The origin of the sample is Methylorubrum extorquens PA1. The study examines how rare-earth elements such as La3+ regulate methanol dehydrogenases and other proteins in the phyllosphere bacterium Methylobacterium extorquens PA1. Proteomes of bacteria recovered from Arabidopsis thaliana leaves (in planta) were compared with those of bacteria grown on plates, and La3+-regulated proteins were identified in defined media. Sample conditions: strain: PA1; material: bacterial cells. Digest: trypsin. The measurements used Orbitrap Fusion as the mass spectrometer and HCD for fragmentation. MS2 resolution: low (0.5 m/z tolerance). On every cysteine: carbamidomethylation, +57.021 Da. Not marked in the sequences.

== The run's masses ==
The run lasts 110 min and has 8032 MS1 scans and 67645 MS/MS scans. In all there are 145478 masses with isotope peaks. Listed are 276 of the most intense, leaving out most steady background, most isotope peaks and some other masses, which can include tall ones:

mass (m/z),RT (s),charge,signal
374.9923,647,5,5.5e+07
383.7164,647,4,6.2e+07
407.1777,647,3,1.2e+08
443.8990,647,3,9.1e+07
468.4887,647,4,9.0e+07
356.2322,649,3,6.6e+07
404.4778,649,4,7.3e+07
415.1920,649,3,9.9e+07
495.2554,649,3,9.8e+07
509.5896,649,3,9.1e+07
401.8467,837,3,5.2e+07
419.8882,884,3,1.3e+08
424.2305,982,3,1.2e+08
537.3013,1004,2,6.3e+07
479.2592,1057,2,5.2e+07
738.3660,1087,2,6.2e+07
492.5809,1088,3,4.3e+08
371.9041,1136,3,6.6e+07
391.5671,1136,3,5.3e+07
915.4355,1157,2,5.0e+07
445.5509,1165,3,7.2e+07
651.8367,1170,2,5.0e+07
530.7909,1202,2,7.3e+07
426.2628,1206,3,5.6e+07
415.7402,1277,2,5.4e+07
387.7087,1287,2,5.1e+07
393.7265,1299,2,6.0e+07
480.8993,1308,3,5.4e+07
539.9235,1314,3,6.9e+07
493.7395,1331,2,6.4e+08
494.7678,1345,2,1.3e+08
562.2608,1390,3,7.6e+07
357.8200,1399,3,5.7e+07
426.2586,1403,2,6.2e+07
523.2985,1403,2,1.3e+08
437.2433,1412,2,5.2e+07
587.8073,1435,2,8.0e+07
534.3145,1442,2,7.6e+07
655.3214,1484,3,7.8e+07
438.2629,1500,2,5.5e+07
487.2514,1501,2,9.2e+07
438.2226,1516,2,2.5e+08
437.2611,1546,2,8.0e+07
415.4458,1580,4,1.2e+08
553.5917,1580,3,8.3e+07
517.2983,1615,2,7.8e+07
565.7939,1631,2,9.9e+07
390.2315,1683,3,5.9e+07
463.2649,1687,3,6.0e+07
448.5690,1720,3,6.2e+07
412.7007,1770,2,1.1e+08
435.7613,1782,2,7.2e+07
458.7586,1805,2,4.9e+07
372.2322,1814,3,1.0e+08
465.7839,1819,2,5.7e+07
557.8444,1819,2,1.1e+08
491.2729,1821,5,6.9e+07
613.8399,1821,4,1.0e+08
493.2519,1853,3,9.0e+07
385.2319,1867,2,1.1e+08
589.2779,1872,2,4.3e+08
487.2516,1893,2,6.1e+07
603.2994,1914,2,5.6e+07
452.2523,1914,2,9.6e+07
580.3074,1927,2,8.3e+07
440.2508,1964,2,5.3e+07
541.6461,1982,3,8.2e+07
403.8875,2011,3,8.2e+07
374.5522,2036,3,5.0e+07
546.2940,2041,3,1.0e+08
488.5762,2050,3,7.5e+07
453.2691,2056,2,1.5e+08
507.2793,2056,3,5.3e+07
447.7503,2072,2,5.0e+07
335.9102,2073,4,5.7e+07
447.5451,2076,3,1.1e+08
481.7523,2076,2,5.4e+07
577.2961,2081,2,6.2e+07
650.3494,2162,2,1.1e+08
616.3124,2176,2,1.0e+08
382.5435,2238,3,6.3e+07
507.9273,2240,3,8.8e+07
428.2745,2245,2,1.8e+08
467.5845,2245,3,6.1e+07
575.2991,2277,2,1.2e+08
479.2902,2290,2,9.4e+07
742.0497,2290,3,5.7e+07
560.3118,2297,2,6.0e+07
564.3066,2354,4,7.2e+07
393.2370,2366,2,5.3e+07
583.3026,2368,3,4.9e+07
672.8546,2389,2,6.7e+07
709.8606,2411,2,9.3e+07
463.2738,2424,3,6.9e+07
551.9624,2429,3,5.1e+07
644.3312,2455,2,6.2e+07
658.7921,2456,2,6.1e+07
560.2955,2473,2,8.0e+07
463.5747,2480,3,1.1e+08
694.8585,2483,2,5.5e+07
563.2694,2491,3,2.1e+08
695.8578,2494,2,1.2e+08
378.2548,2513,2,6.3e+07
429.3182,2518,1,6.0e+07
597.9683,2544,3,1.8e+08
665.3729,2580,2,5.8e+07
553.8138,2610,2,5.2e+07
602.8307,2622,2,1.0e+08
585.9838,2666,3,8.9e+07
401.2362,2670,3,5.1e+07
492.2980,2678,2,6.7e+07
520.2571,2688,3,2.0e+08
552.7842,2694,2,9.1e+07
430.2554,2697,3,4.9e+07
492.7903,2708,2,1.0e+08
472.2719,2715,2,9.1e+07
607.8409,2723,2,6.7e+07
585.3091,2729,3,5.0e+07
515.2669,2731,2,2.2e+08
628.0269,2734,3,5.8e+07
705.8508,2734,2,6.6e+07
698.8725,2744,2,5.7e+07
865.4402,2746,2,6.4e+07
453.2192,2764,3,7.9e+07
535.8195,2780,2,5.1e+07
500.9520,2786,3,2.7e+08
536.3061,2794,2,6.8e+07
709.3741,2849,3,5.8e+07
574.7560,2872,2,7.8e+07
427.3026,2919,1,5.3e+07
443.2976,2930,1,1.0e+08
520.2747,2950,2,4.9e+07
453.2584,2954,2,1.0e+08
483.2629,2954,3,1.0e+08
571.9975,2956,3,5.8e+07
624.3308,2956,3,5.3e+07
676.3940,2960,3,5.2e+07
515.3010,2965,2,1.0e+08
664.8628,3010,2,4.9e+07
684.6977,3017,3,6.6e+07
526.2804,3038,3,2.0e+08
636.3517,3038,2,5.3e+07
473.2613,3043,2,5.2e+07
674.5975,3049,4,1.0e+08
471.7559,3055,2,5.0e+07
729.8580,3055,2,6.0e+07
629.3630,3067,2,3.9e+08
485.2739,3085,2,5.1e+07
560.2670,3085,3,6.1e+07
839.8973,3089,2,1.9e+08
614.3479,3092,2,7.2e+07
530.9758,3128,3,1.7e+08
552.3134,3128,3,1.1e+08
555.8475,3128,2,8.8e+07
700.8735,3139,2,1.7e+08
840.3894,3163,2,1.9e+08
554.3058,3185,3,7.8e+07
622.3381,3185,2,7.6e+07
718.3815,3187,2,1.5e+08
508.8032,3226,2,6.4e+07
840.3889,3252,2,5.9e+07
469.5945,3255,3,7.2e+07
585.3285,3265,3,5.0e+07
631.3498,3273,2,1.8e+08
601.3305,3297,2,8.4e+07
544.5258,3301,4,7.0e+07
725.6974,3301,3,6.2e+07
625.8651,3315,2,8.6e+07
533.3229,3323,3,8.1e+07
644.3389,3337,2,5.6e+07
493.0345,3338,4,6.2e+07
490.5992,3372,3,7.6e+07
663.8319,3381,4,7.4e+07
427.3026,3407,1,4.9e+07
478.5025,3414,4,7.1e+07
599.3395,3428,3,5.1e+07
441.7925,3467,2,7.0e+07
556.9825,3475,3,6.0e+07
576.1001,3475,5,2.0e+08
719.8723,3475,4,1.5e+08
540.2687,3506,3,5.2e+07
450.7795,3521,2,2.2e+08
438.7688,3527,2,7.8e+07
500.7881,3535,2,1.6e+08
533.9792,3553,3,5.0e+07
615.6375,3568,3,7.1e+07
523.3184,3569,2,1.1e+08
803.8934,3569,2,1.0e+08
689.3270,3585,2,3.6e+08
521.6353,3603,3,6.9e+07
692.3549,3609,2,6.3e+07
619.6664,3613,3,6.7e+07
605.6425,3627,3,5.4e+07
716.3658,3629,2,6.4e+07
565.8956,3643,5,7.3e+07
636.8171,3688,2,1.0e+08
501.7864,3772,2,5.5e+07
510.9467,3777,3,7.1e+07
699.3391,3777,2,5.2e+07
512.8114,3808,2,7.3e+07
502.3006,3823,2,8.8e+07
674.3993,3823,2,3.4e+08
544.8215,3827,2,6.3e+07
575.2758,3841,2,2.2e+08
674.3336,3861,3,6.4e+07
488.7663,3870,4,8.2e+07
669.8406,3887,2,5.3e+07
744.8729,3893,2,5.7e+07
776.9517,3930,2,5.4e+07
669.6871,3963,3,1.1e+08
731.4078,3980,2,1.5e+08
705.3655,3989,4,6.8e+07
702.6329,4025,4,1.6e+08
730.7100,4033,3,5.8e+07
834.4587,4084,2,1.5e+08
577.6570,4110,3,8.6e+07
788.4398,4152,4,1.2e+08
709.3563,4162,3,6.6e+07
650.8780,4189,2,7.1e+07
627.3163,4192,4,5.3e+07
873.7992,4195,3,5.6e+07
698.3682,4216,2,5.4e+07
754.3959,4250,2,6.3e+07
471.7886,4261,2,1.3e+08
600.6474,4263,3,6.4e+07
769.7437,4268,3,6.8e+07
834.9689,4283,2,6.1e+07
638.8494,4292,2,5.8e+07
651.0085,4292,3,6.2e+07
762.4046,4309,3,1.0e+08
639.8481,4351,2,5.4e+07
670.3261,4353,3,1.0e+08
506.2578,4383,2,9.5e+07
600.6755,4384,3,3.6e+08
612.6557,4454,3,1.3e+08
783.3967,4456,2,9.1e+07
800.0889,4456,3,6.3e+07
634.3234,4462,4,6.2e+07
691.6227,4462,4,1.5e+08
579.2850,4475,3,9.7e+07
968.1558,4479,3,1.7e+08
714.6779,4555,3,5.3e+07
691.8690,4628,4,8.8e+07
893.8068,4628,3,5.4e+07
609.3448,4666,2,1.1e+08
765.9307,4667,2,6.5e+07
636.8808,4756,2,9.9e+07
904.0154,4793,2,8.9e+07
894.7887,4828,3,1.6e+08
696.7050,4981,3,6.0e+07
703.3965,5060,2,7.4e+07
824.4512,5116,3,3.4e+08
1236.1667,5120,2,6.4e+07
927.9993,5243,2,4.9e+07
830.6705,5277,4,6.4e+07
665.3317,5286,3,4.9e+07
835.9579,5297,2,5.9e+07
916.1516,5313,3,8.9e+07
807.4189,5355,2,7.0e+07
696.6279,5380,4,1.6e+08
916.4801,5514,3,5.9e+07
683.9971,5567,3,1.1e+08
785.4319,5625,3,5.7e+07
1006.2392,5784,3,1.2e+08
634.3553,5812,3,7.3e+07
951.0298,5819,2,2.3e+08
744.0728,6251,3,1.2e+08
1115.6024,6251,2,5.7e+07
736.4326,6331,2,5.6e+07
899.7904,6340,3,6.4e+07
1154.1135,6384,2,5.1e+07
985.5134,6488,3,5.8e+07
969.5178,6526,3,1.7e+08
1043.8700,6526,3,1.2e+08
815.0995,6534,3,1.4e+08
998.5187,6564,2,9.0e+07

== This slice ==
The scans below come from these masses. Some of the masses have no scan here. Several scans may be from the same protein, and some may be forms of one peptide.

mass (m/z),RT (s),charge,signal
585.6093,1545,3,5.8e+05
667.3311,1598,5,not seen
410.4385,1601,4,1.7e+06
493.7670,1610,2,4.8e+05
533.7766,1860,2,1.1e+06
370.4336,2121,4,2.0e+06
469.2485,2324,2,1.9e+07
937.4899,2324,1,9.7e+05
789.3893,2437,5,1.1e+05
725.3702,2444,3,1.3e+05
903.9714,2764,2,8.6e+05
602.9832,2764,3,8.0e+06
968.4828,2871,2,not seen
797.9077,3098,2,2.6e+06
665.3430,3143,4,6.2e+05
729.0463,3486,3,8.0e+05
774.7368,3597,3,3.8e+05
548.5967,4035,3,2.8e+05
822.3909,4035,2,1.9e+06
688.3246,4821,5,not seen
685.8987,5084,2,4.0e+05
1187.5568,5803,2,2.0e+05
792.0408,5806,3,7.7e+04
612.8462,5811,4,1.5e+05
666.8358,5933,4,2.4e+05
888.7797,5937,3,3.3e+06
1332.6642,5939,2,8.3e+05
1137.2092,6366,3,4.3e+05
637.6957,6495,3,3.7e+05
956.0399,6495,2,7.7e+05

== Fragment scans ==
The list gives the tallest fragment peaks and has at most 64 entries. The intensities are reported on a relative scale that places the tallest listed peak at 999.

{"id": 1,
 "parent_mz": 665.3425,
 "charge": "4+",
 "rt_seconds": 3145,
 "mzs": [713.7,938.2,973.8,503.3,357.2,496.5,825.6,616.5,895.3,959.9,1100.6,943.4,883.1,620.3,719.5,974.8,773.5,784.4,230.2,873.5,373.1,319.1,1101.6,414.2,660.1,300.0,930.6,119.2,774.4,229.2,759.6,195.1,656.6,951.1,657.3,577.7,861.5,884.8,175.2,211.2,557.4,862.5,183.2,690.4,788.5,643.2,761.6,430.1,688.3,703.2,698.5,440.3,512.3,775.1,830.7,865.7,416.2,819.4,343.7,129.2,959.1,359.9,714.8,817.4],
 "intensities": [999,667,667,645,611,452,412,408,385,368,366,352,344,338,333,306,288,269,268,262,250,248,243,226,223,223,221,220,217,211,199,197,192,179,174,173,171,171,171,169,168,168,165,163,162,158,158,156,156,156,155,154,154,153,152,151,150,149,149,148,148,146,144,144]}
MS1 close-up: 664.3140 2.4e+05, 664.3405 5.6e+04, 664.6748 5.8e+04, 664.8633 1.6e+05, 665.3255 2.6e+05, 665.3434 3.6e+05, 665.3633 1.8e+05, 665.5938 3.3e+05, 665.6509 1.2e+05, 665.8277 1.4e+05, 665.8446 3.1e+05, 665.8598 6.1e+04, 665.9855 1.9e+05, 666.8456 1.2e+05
Proposed peptide: TDTRDAIPTETRYEPQAPLSVAAR, probability 99%
Identified fragments: y1 +R at 175.2 | y4 +VAA at 416.2 | y5 +S at 503.3 | y6 +L at 616.5 | y7 +P at 713.7 | y7 2+ at 357.2 | y8 +A at 784.4 | y16 2+ at 895.3 | y17 2+ +P at 943.4 | b7 at 773.5 | b10 +PTE at 1100.6 | b14 2+ at 825.6 | b16 2+ +PQ at 938.2 | b17 2+ +A at 973.8 | b19 3+ +PL at 719.5 | y7 isotope at 714.8 | b10 isotope at 1101.6

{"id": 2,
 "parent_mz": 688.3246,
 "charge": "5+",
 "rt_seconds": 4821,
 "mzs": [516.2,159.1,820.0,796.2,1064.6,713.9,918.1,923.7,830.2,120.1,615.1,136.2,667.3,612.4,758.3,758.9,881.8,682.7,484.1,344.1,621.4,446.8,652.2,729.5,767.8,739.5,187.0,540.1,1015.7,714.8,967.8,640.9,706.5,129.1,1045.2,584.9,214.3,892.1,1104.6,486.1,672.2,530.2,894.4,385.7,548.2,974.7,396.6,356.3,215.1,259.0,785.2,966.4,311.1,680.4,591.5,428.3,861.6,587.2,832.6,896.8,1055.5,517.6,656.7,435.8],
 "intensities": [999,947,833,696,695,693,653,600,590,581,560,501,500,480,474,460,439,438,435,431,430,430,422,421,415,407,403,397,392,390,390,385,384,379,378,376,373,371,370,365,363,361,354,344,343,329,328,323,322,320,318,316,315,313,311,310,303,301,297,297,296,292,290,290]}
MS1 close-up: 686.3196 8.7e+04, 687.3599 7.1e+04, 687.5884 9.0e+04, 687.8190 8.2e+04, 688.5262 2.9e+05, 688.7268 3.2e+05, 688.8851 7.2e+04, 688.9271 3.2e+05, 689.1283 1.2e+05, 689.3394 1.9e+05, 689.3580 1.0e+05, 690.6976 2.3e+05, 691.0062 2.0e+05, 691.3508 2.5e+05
Proposed peptide: not identified

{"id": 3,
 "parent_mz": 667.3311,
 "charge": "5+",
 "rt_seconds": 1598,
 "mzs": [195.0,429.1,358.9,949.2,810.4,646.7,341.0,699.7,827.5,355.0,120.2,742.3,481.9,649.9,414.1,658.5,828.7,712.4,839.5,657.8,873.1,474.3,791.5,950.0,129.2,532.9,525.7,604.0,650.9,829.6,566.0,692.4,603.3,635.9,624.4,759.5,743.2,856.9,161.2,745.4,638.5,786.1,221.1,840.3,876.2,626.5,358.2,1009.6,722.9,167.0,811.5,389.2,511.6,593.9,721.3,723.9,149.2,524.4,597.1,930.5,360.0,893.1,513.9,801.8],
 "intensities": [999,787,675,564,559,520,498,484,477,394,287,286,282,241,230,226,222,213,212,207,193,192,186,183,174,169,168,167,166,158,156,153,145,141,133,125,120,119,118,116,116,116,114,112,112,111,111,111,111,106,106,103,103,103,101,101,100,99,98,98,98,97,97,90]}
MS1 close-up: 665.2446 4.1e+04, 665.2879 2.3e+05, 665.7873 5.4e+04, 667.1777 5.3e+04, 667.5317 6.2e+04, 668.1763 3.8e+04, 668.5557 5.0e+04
Proposed peptide: no reliable match

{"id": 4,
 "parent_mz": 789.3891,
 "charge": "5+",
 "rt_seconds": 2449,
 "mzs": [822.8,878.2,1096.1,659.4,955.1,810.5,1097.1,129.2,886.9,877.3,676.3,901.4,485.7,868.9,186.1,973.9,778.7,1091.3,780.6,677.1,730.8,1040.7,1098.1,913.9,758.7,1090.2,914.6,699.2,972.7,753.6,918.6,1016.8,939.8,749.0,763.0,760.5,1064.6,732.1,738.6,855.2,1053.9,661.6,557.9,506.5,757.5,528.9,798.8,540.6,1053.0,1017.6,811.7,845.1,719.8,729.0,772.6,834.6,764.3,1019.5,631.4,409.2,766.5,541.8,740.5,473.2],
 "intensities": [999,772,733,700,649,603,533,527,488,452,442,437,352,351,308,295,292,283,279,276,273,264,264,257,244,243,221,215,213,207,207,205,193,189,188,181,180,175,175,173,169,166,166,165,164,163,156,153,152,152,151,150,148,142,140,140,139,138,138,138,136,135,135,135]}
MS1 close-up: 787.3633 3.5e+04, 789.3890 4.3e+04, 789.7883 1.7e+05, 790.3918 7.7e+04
Proposed peptide: GAGSEAGKPAAETDAPQHRPAPNIPQFTKDEDLHAYR, probability 90%
Identified fragments: y3 +AYR at 409.2 | y5 +LH at 659.4 | y13 2+ at 810.5 | y16 2+ +PNI at 972.7 | y23 3+ at 901.4 | y24 3+ +D at 939.8 | y29 3+ at 1096.1 | b2 +GA at 129.2 | b3 +G at 186.1 | b6 +SEA at 473.2

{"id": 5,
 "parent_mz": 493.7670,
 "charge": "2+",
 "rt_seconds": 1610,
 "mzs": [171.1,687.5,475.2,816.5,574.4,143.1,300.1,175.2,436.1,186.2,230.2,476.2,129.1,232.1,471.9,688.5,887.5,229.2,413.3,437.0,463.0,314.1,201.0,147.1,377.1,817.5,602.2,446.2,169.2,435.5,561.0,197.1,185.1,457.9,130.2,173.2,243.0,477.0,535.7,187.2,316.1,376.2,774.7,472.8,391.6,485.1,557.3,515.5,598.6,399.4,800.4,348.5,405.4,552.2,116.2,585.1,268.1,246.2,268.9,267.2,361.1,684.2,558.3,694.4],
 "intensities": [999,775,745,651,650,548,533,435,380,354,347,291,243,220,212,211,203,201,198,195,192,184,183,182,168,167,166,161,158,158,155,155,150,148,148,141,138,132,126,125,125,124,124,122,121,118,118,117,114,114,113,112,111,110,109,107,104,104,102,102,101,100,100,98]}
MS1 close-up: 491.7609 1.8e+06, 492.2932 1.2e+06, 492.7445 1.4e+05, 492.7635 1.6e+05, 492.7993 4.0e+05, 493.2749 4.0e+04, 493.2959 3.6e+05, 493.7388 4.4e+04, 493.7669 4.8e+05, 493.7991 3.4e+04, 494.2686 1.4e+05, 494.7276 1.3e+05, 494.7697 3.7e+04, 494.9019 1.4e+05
Proposed peptide: VAELVNEGR, probability 99%
Identified fragments: y1 +R at 175.2 | y2 +G at 232.1 | y3 +E at 361.1 | y4 +N at 475.2 | y5 +V at 574.4 | y6 +L at 687.5 | y7 +E at 816.5 | y8 +A at 887.5 | b2 +VA at 171.1 | b3 +E at 300.1 | b4 +L at 413.3 | y5-NH3 at 557.3 | a2 at 143.1 | precursor-H2O 2+ at 485.1 | y4 isotope at 476.2 | y6 isotope at 688.5 | y7 isotope at 817.5

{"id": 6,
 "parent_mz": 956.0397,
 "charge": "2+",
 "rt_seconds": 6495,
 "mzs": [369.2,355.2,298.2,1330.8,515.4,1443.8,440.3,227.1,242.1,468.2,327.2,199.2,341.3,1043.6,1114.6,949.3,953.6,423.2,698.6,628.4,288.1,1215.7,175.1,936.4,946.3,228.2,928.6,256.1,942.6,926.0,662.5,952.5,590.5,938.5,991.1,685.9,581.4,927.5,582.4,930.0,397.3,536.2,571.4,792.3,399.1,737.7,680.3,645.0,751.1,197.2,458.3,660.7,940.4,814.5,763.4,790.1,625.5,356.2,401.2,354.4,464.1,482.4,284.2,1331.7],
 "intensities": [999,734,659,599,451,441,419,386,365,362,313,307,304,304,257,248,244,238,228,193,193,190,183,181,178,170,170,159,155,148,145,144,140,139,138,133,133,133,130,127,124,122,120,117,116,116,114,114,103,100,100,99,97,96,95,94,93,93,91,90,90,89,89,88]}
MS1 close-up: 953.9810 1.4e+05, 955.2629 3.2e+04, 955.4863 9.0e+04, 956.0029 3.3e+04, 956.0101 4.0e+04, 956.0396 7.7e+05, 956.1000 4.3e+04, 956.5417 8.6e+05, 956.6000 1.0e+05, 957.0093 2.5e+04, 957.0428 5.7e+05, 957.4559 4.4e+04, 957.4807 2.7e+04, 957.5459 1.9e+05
Proposed peptide: LLAAVIDTADNWINILR, probability 99%
Identified fragments: y1 +R at 175.1 | y2 +L at 288.1 | y3 +I at 401.2 | y4 +N at 515.4 | y5 +I at 628.4 | y6 +W at 814.5 | y7 +N at 928.6 | y8 +D at 1043.6 | y9 +A at 1114.6 | y10 +T at 1215.7 | y11 +D at 1330.8 | y12 +I at 1443.8 | b2 +LL at 227.1 | b3 +A at 298.2 | b4 +A at 369.2 | b5 +V at 468.2 | b6 +I at 581.4 | a2 at 199.2 | a4 at 341.3 | a5 at 440.3 | y11 isotope at 1331.7

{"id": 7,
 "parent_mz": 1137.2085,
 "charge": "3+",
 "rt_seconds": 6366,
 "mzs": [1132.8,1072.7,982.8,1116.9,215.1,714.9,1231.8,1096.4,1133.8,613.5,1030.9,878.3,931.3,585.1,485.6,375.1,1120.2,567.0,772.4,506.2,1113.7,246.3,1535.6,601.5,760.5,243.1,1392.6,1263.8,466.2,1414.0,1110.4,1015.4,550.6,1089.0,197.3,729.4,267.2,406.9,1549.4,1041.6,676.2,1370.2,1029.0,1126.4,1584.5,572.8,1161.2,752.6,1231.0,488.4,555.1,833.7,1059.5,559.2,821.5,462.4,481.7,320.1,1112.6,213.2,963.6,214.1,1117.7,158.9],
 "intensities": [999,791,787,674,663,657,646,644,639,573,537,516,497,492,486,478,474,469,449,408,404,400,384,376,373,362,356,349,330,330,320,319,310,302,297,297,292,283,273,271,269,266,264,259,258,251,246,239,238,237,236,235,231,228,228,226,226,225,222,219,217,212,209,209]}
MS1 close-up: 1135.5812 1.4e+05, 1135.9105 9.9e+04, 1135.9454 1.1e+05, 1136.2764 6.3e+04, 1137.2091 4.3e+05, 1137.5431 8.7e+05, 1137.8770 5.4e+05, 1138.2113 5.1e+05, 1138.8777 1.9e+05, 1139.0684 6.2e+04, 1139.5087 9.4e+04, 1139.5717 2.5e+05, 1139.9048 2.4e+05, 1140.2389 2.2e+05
Proposed peptide: EIVNESADFATHDPEPDPSELWTDILLEAR, probability 90%
Identified fragments: y2 +AR at 246.3 | y3 +E at 375.1 | y4 +L at 488.4 | y5 +L at 601.5 | y9 2+ at 559.2 | y15 2+ at 878.3 | y28 2+ at 1584.5 | b2 +EI at 243.1 | b10-NH3 at 1059.5 | b22-H2O 2+ at 1231.8 | a2 at 215.1 | y9 or y19 2+ at 1116.9 | imm. W at 158.9

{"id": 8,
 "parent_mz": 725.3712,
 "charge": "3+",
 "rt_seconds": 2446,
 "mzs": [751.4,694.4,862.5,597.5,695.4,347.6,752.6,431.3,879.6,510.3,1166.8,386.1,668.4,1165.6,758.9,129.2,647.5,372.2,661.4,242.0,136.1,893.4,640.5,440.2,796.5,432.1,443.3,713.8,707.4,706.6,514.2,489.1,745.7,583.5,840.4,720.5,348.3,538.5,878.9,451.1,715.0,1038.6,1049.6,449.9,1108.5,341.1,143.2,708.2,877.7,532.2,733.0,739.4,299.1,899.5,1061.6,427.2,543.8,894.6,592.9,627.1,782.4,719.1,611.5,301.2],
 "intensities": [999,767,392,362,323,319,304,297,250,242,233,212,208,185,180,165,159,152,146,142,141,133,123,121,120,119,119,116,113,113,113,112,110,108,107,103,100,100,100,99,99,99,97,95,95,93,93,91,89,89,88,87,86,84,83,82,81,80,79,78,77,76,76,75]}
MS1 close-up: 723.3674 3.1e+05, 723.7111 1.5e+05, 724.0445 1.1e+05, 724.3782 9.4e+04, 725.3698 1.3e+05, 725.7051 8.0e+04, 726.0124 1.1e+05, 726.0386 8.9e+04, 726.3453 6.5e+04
Proposed peptide: unknown

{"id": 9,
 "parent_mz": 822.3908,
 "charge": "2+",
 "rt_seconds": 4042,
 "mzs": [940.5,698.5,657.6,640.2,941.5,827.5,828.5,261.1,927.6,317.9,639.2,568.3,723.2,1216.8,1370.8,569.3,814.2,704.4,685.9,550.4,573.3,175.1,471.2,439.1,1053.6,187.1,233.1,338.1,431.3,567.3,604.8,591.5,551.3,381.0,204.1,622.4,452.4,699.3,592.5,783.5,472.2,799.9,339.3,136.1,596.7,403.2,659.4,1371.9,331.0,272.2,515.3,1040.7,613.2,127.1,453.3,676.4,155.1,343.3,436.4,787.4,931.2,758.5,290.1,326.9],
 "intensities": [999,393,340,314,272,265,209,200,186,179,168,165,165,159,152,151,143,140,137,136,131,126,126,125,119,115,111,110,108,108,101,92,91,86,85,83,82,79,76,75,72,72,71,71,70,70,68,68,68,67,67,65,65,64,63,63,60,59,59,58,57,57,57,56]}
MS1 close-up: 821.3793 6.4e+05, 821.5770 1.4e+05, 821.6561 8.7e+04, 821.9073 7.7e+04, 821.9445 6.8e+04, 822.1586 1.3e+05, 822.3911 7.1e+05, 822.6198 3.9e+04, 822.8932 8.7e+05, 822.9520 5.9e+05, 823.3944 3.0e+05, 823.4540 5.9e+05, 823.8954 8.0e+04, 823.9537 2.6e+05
Proposed peptide: SGEGPYILEMQTYR, probability 99%
Identified fragments: y1 +R at 175.1 | y4 +QTY at 567.3 | y5 +M at 698.5 | y6 +E at 827.5 | y7 +L at 940.5 | y7 2+ at 471.2 | y8 +I at 1053.6 | y9 +Y at 1216.8 | y10 2+ +P at 657.6 | y11 +G at 1370.8 | y11 2+ at 685.9 | b6 at 591.5 | b7 +I at 704.4 | y4-NH3 at 550.4 | b2-H2O at 127.1 | b6-H2O at 573.3 | a7 at 676.4 | imm. Y at 136.1 | y5 isotope at 699.3 | y7 isotope at 941.5 | y11 isotope at 1371.9

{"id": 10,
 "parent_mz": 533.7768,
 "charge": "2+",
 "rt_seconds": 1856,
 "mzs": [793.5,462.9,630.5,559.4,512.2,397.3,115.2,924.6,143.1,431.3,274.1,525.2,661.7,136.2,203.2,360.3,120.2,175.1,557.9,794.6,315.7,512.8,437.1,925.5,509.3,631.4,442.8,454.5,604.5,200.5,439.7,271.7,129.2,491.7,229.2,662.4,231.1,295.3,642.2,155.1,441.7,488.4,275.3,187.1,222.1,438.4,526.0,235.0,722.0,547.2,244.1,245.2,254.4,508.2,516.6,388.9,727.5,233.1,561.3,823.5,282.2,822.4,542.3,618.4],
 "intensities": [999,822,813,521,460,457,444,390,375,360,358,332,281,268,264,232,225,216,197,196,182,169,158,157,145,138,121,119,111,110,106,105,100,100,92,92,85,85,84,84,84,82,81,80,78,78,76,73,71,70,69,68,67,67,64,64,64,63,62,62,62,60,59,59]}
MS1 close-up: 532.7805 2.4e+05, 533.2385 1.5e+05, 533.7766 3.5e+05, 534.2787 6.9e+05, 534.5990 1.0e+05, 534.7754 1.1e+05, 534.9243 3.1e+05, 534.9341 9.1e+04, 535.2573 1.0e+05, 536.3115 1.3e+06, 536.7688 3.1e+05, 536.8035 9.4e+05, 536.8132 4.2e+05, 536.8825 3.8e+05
Proposed peptide: [+43.0058]-VMYAQAGKR, probability 90%
Identified fragments: y1 +R at 175.1 | y3 +GK at 360.3 | y4 +A at 431.3 | y5 +Q at 559.4 | y6 +A at 630.5 | y6 2+ at 315.7 | y7 +Y at 793.5 | y7 2+ at 397.3 | y8 +M at 924.6 | y8 2+ at 462.9 | b1 +[+43.0058]-V at 143.1 | b2 +M at 274.1 | b3 +Y at 437.1 | b4 +A at 508.2 | y5-NH3 at 542.3 | b5-H2O at 618.4 | a1 at 115.2 | precursor-H2O 2+ at 525.2 | imm. Y at 136.2 | y6 isotope at 631.4 | y7 isotope at 794.6 | y8 isotope at 925.5

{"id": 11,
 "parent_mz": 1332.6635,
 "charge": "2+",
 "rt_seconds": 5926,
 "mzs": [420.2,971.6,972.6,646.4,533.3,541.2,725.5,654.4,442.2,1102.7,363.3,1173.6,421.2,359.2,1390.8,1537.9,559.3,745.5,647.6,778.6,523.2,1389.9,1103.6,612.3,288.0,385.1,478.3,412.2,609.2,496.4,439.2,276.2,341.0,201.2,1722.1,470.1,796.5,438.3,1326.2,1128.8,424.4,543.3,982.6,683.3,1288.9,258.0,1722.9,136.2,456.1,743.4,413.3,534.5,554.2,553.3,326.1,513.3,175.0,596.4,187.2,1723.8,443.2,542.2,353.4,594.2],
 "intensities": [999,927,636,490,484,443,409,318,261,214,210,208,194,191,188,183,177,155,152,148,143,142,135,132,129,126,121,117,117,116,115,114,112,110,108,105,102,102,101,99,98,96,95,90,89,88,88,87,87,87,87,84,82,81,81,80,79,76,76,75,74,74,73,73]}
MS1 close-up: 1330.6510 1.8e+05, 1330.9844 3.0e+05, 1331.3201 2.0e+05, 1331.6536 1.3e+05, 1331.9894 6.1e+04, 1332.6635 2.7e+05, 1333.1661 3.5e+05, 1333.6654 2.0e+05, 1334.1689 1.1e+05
Proposed peptide: TGEATVLAAEGQFTDAMPEVLIGSTR, probability 99%
Identified fragments: y1 +R at 175.0 | y2 +T at 276.2 | y3 +S at 363.3 | y4 +G at 420.2 | y5 +I at 533.3 | y6 +L at 646.4 | y7 +V at 745.5 | y9 +PE at 971.6 | y10 +M at 1102.7 | y11 +A at 1173.6 | y13 +TD at 1389.9 | b3 +TGE at 288.0 | b4 +A at 359.2 | b6 +TV at 559.3 | b8 +LA at 743.4 | b5-H2O at 442.2 | b6-H2O at 541.2 | b7-H2O at 654.4 | b8-H2O at 725.5 | b9-H2O at 796.5 | b11-H2O at 982.6 | y4 isotope at 421.2 | y5 isotope at 534.5 | y6 isotope at 647.6 | y9 isotope at 972.6 | y10 isotope at 1103.6

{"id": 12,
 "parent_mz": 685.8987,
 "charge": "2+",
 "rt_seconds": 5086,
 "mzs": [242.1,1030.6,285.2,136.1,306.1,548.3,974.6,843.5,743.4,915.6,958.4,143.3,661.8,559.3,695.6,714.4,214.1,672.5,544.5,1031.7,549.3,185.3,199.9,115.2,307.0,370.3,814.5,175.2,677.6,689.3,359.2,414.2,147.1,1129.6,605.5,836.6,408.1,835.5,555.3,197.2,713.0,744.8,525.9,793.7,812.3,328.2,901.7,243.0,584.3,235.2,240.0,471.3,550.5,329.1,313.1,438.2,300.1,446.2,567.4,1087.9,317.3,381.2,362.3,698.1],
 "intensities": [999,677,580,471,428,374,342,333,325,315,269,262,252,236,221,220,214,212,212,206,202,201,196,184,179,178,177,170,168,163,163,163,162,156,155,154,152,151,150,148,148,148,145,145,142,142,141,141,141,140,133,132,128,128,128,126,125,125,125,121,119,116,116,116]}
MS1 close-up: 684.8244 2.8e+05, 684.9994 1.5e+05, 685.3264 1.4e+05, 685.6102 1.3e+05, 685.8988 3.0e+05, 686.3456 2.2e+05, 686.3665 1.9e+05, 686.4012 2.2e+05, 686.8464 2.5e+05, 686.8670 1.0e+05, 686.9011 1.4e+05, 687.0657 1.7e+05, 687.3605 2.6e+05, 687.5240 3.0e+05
Proposed peptide: GALVDTAALIEGLK, probability 99%
Identified fragments: y1 +K at 147.1 | y3 +GL at 317.3 | y4 +E at 446.2 | y5 +I at 559.3 | y6 +L at 672.5 | y7 +A at 743.4 | y8 +A at 814.5 | y9 +T at 915.6 | y10 +D at 1030.6 | y11 +V at 1129.6 | b3 +GAL at 242.1 | b9 at 812.3 | y3-NH3 at 300.1 | b5-H2O at 438.2 | a3 at 214.1 | y10 isotope at 1031.7

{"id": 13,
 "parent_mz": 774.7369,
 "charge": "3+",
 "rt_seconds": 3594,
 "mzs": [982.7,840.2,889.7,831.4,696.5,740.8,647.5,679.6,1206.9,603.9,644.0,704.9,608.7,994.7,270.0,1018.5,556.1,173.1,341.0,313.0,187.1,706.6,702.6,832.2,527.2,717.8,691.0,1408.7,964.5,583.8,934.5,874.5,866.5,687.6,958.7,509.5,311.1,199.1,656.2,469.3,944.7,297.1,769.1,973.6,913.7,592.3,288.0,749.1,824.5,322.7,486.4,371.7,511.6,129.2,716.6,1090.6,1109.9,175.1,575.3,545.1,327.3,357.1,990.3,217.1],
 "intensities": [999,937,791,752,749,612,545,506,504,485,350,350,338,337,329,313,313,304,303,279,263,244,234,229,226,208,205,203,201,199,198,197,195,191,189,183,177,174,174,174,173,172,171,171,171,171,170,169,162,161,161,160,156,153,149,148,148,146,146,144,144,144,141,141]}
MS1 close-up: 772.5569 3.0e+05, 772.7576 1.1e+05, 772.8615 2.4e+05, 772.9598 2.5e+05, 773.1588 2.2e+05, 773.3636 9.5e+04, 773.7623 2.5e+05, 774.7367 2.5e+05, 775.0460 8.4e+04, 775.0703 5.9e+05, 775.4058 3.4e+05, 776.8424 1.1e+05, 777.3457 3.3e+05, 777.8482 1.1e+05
Proposed peptide: ESAAGEVQAADSPN[+0.9840]GLKPLPTLR, probability 95%
Identified fragments: y1 +R at 175.1 | y4 +PTL at 486.4 | y6 +PL at 696.5 | y7 +K at 824.5 | y9 +GL at 994.7 | y10 +N[+0.9840] at 1109.9 | y11 +P at 1206.9 | y11 2+ at 603.9 | y12 2+ +S at 647.5 | y13 +D at 1408.7 | y13 2+ at 704.9 | y14 2+ +A at 740.8 | y16 2+ +QA at 840.2 | y17 2+ +V at 889.7 | y19 2+ +GE at 982.7 | b2 +ES at 217.1 | b6 at 545.1 | y19-H2O 2+ at 973.6 | b2-H2O at 199.1 | b6-H2O at 527.2 | b20-H2O 2+ at 958.7 | b3 or y2 at 288.0 | y4-NH3 or y8 2+ at 469.3 | precursor-H2O 3+ at 769.1

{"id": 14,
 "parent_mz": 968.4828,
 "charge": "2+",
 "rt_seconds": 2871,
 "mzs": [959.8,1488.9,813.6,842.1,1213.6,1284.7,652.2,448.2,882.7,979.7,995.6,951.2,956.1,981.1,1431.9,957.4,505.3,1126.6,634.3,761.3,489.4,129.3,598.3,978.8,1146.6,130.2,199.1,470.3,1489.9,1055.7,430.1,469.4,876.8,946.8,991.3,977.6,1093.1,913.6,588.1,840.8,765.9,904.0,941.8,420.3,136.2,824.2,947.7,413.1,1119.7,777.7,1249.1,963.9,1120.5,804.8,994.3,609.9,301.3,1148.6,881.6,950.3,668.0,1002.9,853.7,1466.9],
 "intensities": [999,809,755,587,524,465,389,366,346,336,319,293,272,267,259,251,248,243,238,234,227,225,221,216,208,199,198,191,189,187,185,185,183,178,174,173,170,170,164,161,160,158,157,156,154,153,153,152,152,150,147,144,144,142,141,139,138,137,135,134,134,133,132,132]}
Proposed peptide: GPVGHGFASMLGQVQGHTR, probability 99%
Identified fragments: y4 at 470.3 | y5 +Q at 598.3 | y9 at 995.6 | y10 +M at 1126.6 | y11 +S at 1213.6 | y12 +A at 1284.7 | y13 +F at 1431.9 | y14 +G at 1488.9 | y15 2+ +H at 813.6 | y16 2+ +G at 842.1 | b5 at 448.2 | b6 +G at 505.3 | b7 +F at 652.2 | b15 at 1466.9 | b18 2+ +GHT at 881.6 | b7-H2O at 634.3 | a5 at 420.3 | y8 or y17-H2O 2+ at 882.7 | precursor-H2O 2+ at 959.8 | y14 isotope at 1489.9

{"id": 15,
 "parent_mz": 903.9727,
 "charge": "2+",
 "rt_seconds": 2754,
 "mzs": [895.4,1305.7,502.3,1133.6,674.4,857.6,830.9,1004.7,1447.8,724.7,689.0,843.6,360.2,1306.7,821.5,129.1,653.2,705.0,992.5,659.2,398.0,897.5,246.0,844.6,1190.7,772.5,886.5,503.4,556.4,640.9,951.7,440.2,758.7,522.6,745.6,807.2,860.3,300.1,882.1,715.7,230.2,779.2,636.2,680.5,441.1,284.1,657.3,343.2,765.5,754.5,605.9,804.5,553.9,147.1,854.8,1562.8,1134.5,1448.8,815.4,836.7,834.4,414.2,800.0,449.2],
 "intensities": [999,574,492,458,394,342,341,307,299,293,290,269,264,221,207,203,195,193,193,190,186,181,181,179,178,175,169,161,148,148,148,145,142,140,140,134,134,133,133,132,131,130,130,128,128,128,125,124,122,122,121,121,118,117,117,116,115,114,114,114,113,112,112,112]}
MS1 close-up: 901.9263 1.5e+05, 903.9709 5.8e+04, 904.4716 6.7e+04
Proposed peptide: NLRGTTTLFEGDAANVK, probability 99%
Identified fragments: y1 +K at 147.1 | y3 +NV at 360.2 | y5 +AA at 502.3 | y7 +GD at 674.4 | b8 at 857.6 | b9 +F at 1004.7 | b10 +E at 1133.6 | b11 +G at 1190.7 | b12 +D at 1305.7 | b13 2+ +A at 689.0 | b14 +A at 1447.8 | b16 2+ +NV at 830.9 | y1-H2O at 129.1 | y3-NH3 at 343.2 | y4-NH3 at 414.2 | y7-NH3 at 657.3 | y15-NH3 at 1562.8 | precursor-H2O 2+ at 895.4 | y5 isotope at 503.4 | b10 isotope at 1134.5 | b12 isotope at 1306.7 | b14 isotope at 1448.8

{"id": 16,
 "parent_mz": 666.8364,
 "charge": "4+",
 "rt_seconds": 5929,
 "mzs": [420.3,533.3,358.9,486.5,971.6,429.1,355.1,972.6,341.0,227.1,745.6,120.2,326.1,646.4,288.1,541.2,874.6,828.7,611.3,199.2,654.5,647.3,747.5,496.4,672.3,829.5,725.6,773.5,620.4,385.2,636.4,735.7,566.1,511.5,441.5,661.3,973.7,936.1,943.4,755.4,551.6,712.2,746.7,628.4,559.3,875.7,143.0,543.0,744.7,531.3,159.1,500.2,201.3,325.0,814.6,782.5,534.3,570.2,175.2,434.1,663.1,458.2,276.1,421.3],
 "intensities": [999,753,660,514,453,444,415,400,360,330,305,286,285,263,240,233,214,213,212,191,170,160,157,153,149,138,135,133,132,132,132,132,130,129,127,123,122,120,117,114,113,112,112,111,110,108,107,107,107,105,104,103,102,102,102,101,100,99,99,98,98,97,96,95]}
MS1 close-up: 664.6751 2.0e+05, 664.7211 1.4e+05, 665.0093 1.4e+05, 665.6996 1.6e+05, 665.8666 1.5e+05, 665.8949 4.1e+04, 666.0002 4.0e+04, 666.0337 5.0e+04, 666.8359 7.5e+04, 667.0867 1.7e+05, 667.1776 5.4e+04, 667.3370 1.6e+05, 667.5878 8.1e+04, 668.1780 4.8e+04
Same neutral mass as scan 11, at another charge and at about the same time. The peaks in common include that scan's b6, y1, y2, y4, y5, y6, y7 and y9.
Proposed peptide: TGEATVLAAEGQFTDAMPEVLIGSTR, probability 99%
Identified fragments: y1 +R at 175.2 | y2 +T at 276.1 | y4 +GS at 420.3 | y5 +I at 533.3 | y6 +L at 646.4 | y7 +V at 745.6 | y8 +E at 874.6 | y9 +P at 971.6 | y9 2+ at 486.5 | b2 +TG at 159.1 | b3 +E at 288.1 | b6 +ATV at 559.3 | b7 +L at 672.3 | b9 +AA at 814.6 | b10 +E at 943.4 | y6-H2O at 628.4 | imm. F at 120.2 | y4 isotope at 421.3 | y5 isotope at 534.3 | y7 isotope at 746.7 | y8 isotope at 875.7

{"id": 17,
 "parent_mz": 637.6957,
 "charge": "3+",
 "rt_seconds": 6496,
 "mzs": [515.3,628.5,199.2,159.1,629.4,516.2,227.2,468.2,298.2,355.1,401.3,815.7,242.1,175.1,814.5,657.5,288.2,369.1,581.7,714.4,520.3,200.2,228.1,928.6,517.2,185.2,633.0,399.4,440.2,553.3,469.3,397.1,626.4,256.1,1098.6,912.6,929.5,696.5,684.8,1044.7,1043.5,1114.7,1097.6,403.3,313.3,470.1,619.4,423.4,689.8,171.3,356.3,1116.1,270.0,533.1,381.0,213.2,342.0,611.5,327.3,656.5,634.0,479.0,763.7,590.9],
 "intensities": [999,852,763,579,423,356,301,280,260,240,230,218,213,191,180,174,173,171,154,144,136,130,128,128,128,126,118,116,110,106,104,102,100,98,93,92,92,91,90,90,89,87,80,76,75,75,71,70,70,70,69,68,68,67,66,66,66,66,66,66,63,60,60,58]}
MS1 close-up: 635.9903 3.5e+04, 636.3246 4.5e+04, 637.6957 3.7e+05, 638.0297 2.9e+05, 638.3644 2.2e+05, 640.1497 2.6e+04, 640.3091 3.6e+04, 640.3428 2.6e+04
Same neutral mass as scan 6, at another charge and at about the same time. The peaks in common include scan 6's y2, y3, y4, y5, y6, y7, y8 and y9.
Proposed peptide: LLAAVIDTADNWINILR, probability 99%
Identified fragments: y1 +R at 175.1 | y2 +L at 288.2 | y3 +I at 401.3 | y4 +N at 515.3 | y5 +I at 628.5 | y6 +W at 814.5 | y7 +N at 928.6 | y8 +D at 1043.5 | y9 +A at 1114.7 | b2 +LL at 227.2 | b3 +A at 298.2 | b4 2+ +A at 185.2 | b7 +VID at 696.5 | b8 2+ +T at 399.4 | b11 +ADN at 1097.6 | y5-NH3 at 611.5 | a2 at 199.2 | imm. W at 159.1 | y4 isotope at 516.2 | y5 isotope at 629.4 | y7 isotope at 929.5

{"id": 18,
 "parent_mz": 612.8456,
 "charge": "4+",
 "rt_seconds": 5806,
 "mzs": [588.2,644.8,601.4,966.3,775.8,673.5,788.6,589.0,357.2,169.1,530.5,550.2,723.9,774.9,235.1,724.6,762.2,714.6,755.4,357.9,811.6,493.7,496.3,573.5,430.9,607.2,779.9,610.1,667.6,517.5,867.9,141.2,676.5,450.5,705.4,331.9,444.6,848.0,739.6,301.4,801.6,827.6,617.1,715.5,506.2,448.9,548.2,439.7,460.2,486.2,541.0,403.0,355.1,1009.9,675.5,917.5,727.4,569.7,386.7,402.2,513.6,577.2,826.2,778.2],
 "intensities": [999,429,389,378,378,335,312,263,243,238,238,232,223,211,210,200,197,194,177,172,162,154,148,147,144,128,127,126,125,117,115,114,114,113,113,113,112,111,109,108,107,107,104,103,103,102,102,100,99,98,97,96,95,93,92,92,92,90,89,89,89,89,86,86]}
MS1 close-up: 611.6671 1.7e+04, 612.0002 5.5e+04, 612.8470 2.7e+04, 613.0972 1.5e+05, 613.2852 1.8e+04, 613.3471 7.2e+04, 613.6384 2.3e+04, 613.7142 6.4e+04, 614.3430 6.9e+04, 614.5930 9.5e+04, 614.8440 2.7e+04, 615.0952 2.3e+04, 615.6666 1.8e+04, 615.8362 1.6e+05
Proposed peptide: VPAYSPDAVAEHTVALILALNRK, probability 99%
Identified fragments: y4 at 530.5 | y5 +A at 601.4 | y5 2+ at 301.4 | y6 +L at 714.6 | y6 2+ at 357.9 | y7 +I at 827.6 | y13 2+ at 739.6 | y14 2+ +A at 774.9 | y17 2+ +DAV at 917.5 | y18 2+ +P at 966.3 | y18 3+ at 644.8 | y19 2+ +S at 1009.9 | y19 3+ at 673.5 | b16 2+ at 811.6 | a2 at 169.1 | y6 isotope at 715.5

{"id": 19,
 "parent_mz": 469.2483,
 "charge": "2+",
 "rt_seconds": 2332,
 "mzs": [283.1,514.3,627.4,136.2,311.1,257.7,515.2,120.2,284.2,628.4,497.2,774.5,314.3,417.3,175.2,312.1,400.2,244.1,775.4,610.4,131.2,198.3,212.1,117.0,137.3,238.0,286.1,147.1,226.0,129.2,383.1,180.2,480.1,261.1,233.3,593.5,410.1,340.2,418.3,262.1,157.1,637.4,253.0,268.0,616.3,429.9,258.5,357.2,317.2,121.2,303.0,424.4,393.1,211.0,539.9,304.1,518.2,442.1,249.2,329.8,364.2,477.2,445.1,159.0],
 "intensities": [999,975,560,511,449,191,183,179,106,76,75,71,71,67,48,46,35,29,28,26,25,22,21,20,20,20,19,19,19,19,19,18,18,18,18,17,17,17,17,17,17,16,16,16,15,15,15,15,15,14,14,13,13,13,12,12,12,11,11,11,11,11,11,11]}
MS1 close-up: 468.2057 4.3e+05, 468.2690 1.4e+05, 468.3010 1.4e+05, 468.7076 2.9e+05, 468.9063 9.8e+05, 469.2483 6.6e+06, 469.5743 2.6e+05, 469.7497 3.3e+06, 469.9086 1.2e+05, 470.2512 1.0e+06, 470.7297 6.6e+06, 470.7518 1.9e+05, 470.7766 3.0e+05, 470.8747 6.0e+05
Proposed peptide: YFLPNQR, probability 99%
Identified fragments: y1 +R at 175.2 | y3 +NQ at 417.3 | y4 +P at 514.3 | y4 2+ at 257.7 | y5 +L at 627.4 | y5 2+ at 314.3 | y6 +F at 774.5 | b2 +YF at 311.1 | y3-NH3 at 400.2 | y4-NH3 at 497.2 | y5-NH3 at 610.4 | a2 at 283.1 | imm. F at 120.2 | y3 isotope at 418.3 | y4 isotope at 515.2 | y5 isotope at 628.4 | y6 isotope at 775.4

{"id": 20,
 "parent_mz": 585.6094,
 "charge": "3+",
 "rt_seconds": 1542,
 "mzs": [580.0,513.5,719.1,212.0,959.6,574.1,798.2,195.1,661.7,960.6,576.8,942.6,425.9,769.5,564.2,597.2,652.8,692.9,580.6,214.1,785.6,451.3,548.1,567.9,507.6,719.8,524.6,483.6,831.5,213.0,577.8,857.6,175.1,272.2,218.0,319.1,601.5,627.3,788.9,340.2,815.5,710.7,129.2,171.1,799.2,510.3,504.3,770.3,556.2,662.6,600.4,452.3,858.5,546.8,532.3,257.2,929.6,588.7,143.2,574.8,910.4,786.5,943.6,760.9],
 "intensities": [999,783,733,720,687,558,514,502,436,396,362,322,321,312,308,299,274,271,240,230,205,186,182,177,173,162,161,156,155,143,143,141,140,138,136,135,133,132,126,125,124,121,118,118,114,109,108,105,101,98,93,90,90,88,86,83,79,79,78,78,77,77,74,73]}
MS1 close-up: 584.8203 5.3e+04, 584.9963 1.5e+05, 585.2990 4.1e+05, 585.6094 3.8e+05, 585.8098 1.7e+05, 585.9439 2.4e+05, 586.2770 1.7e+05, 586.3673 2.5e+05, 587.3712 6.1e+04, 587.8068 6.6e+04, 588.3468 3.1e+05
Proposed peptide: CGTDENLDRKDLYR, probability 99%
Identified fragments: y1 +R at 175.1 | y3 +LY at 451.3 | y6 2+ +RKD at 425.9 | y7 2+ +D at 483.6 | y9 2+ +NL at 597.2 | y10 2+ +E at 661.7 | y11 2+ +D at 719.1 | y12 2+ +T at 769.5 | y12 3+ at 513.5 | y13 2+ +G at 798.2 | b2 +CG at 218.0 | b3 +T at 319.1 | precursor-H2O 3+ at 580.0

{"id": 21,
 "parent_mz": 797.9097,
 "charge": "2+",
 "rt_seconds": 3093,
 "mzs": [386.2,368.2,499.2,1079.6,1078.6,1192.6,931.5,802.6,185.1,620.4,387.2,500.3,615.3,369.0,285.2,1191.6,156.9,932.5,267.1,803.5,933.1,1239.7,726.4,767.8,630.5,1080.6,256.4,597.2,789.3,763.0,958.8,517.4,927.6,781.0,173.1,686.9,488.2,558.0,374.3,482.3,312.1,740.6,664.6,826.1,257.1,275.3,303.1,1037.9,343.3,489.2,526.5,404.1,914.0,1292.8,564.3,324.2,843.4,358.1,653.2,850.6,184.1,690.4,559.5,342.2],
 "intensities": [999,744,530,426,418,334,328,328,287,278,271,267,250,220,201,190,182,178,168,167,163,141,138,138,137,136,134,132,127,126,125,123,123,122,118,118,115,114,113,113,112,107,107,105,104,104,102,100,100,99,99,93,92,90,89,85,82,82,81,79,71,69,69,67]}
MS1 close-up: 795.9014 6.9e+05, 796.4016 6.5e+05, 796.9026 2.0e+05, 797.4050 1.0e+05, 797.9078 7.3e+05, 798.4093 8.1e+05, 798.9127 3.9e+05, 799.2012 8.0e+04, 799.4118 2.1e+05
Proposed peptide: [+43.0058]-GTTTLFEGDAANVKK, probability 90%
Identified fragments: y2 +KK at 275.3 | y3 +V at 374.3 | y5 +AN at 559.5 | y6 +A at 630.5 | y8 +GD at 802.6 | y9 +E at 931.5 | y10 +F at 1078.6 | y11 +L at 1191.6 | y12 +T at 1292.8 | b3 +[+43.0058]-GTT at 303.1 | b4 +T at 404.1 | b5 +L at 517.4 | b8 +FEG at 850.6 | b2-H2O at 184.1 | b3-H2O at 285.2 | b4-H2O at 386.2 | b5-H2O at 499.2 | a11 at 1079.6 | b4-H2O isotope at 387.2 | y8 isotope at 803.5 | y9 isotope at 932.5

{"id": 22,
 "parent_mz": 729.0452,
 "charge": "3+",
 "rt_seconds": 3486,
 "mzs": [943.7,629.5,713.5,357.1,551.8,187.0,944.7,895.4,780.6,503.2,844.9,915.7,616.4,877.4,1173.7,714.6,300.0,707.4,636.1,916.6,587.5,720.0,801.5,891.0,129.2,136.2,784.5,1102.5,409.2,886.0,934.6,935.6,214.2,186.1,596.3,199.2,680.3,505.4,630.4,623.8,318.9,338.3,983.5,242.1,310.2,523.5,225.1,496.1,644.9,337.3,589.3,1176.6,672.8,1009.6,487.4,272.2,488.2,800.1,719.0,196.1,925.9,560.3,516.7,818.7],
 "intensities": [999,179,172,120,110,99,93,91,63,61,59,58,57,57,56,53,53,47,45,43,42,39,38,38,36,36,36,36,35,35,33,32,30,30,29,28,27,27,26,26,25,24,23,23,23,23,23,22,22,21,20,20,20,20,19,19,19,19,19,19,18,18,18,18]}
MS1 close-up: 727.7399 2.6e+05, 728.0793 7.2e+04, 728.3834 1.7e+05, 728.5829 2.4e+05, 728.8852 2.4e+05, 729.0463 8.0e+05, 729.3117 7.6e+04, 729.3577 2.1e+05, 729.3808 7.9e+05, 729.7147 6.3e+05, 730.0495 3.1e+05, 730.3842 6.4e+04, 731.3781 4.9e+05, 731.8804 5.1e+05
Against scan 1, the neutral mass is about 473.23 Da lighter. The peaks in common include that scan's y5, y6, y7, y7 2+, y8, y16 2+ and y17 2+.
Proposed peptide: DAIPTETRYEPQAPLSVAAR, probability 90%
Identified fragments: y5 at 503.2 | y6 +L at 616.4 | y7 +P at 713.5 | y7 2+ at 357.1 | y8 +A at 784.5 | y10 +PQ at 1009.6 | y10 2+ at 505.4 | y16 2+ at 895.4 | y17 2+ +P at 943.7 | y17 3+ at 629.5 | b2 +DA at 187.0 | b10 at 1176.6 | imm. Y at 136.2 | y7 isotope at 714.6

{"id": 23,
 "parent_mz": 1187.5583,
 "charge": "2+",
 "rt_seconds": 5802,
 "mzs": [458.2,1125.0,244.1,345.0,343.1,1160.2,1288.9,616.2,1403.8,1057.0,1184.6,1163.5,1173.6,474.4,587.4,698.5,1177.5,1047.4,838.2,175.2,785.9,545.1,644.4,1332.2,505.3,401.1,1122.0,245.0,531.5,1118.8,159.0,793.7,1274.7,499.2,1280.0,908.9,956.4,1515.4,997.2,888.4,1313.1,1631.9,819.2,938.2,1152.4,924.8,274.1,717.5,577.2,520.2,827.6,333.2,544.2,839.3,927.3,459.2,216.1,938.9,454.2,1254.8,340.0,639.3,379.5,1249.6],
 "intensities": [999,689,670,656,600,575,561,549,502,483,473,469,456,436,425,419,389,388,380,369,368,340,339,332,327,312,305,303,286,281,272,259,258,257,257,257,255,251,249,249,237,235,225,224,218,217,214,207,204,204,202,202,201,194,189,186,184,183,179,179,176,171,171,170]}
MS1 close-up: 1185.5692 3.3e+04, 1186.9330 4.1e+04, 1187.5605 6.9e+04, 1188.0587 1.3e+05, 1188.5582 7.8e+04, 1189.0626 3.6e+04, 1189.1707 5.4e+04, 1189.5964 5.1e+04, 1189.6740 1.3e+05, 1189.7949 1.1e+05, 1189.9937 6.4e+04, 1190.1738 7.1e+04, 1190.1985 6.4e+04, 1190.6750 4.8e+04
Proposed peptide: NEVDWVDLDDSQEEIIEAVR, probability 99%
Identified fragments: y1 +R at 175.2 | y2 +V at 274.1 | y4 +EA at 474.4 | y5 +I at 587.4 | y10 at 1173.6 | y11 +D at 1288.9 | y12 +D at 1403.8 | y14 +DL at 1631.9 | b2 +NE at 244.1 | b3 +V at 343.1 | b4 +D at 458.2 | b5 +W at 644.4 | a2 at 216.1 | imm. W at 159.0 | b4 isotope at 459.2

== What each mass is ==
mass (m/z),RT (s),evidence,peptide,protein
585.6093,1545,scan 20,CGTDENLDRKDLYR,fae
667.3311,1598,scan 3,unknown,-
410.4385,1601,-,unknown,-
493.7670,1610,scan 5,VAELVNEGR,HlyC/CorC family transporter (A0AAX3WPU1)
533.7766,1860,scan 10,[+43.0058]-VMYAQAGKR,rpmI
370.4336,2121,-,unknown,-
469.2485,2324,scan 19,YFLPNQR,rpmI
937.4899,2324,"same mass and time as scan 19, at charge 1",YFLPNQR,rpmI
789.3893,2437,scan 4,GAGSEAGKPAAETDAPQHRPAPNIPQFTKDEDLHAYR,pdhA
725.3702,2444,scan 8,unknown,-
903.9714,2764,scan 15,NLRGTTTLFEGDAANVK,rpmI
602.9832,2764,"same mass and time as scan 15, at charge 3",NLRGTTTLFEGDAANVK,rpmI
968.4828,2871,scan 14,GPVGHGFASMLGQVQGHTR,fae
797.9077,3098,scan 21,[+43.0058]-GTTTLFEGDAANVKK,rpmI
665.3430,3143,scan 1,TDTRDAIPTETRYEPQAPLSVAAR,DUF983 domain-containing protein (B7KPX3)
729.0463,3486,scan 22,DAIPTETRYEPQAPLSVAAR,DUF983 domain-containing protein (B7KPX3)
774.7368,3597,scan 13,ESAAGEVQAADSPN[+0.9840]GLKPLPTLR,DUF2125 domain-containing protein (A0A1S1P8T8)
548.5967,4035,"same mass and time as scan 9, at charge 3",SGEGPYILEMQTYR,pdhA
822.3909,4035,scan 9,SGEGPYILEMQTYR,pdhA
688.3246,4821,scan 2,unknown,-
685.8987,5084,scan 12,GALVDTAALIEGLK,Hydroxyacid dehydrogenase (A0A1S1P165)
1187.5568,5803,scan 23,NEVDWVDLDDSQEEIIEAVR,HlyC/CorC family transporter (A0AAX3WPU1)
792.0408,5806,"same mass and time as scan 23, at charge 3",NEVDWVDLDDSQEEIIEAVR,HlyC/CorC family transporter (A0AAX3WPU1)
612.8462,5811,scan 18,VPAYSPDAVAEHTVALILALNRK,Hydroxyacid dehydrogenase (A0A1S1P165)
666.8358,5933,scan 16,TGEATVLAAEGQFTDAMPEVLIGSTR,fae
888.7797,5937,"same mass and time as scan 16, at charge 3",TGEATVLAAEGQFTDAMPEVLIGSTR,fae
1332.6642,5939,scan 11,TGEATVLAAEGQFTDAMPEVLIGSTR,fae
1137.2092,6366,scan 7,EIVNESADFATHDPEPDPSELWTDILLEAR,pdhA
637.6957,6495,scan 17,LLAAVIDTADNWINILR,GNAT family N-acetyltransferase (A0A1S1P2S8)
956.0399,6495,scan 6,LLAAVIDTADNWINILR,GNAT family N-acetyltransferase (A0A1S1P2S8)

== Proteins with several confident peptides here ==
- Scans 1 and 22: 2 peptides of DUF983 domain-containing protein (Mchl_4592, B7KPX3, Methylorubrum extorquens). These scans cover residues 2-25 of its 147 residues.
- Scans 4, 7 and 9: 3 peptides of Pyruvate dehydrogenase E1 component subunit alpha (pdhA, B7KRB6, Methylorubrum extorquens). These scans cover residues 2-38, 251-264 and 319-348 of its 349 residues.
- Scans 5 and 23: 2 peptides of HlyC/CorC family transporter (KEC54_12545, A0AAX3WPU1, Methylorubrum extorquens). These scans cover residues 40-48 and 232-251 of its 438 residues.
- Scans 10, 15, 19 and 21: 4 peptides of Large ribosomal subunit protein bL35 (rpmI, A9W370, Methylorubrum extorquens). These scans cover residues 22-30 and 43-67 of its 67 residues.
- Scans 11, 14, 16 and 20: 3 peptides of Formaldehyde activating enzyme homolog (fae, A0A2N9AUZ8, Methylorubrum extorquens). These scans cover residues 11-55 and 128-141 of its 182 residues.
- Scans 12 and 18: 2 peptides of Hydroxyacid dehydrogenase (BK022_23320, A0A1S1P165, Methylorubrum extorquens). These scans cover residues 99-121 and 237-250 of its 336 residues.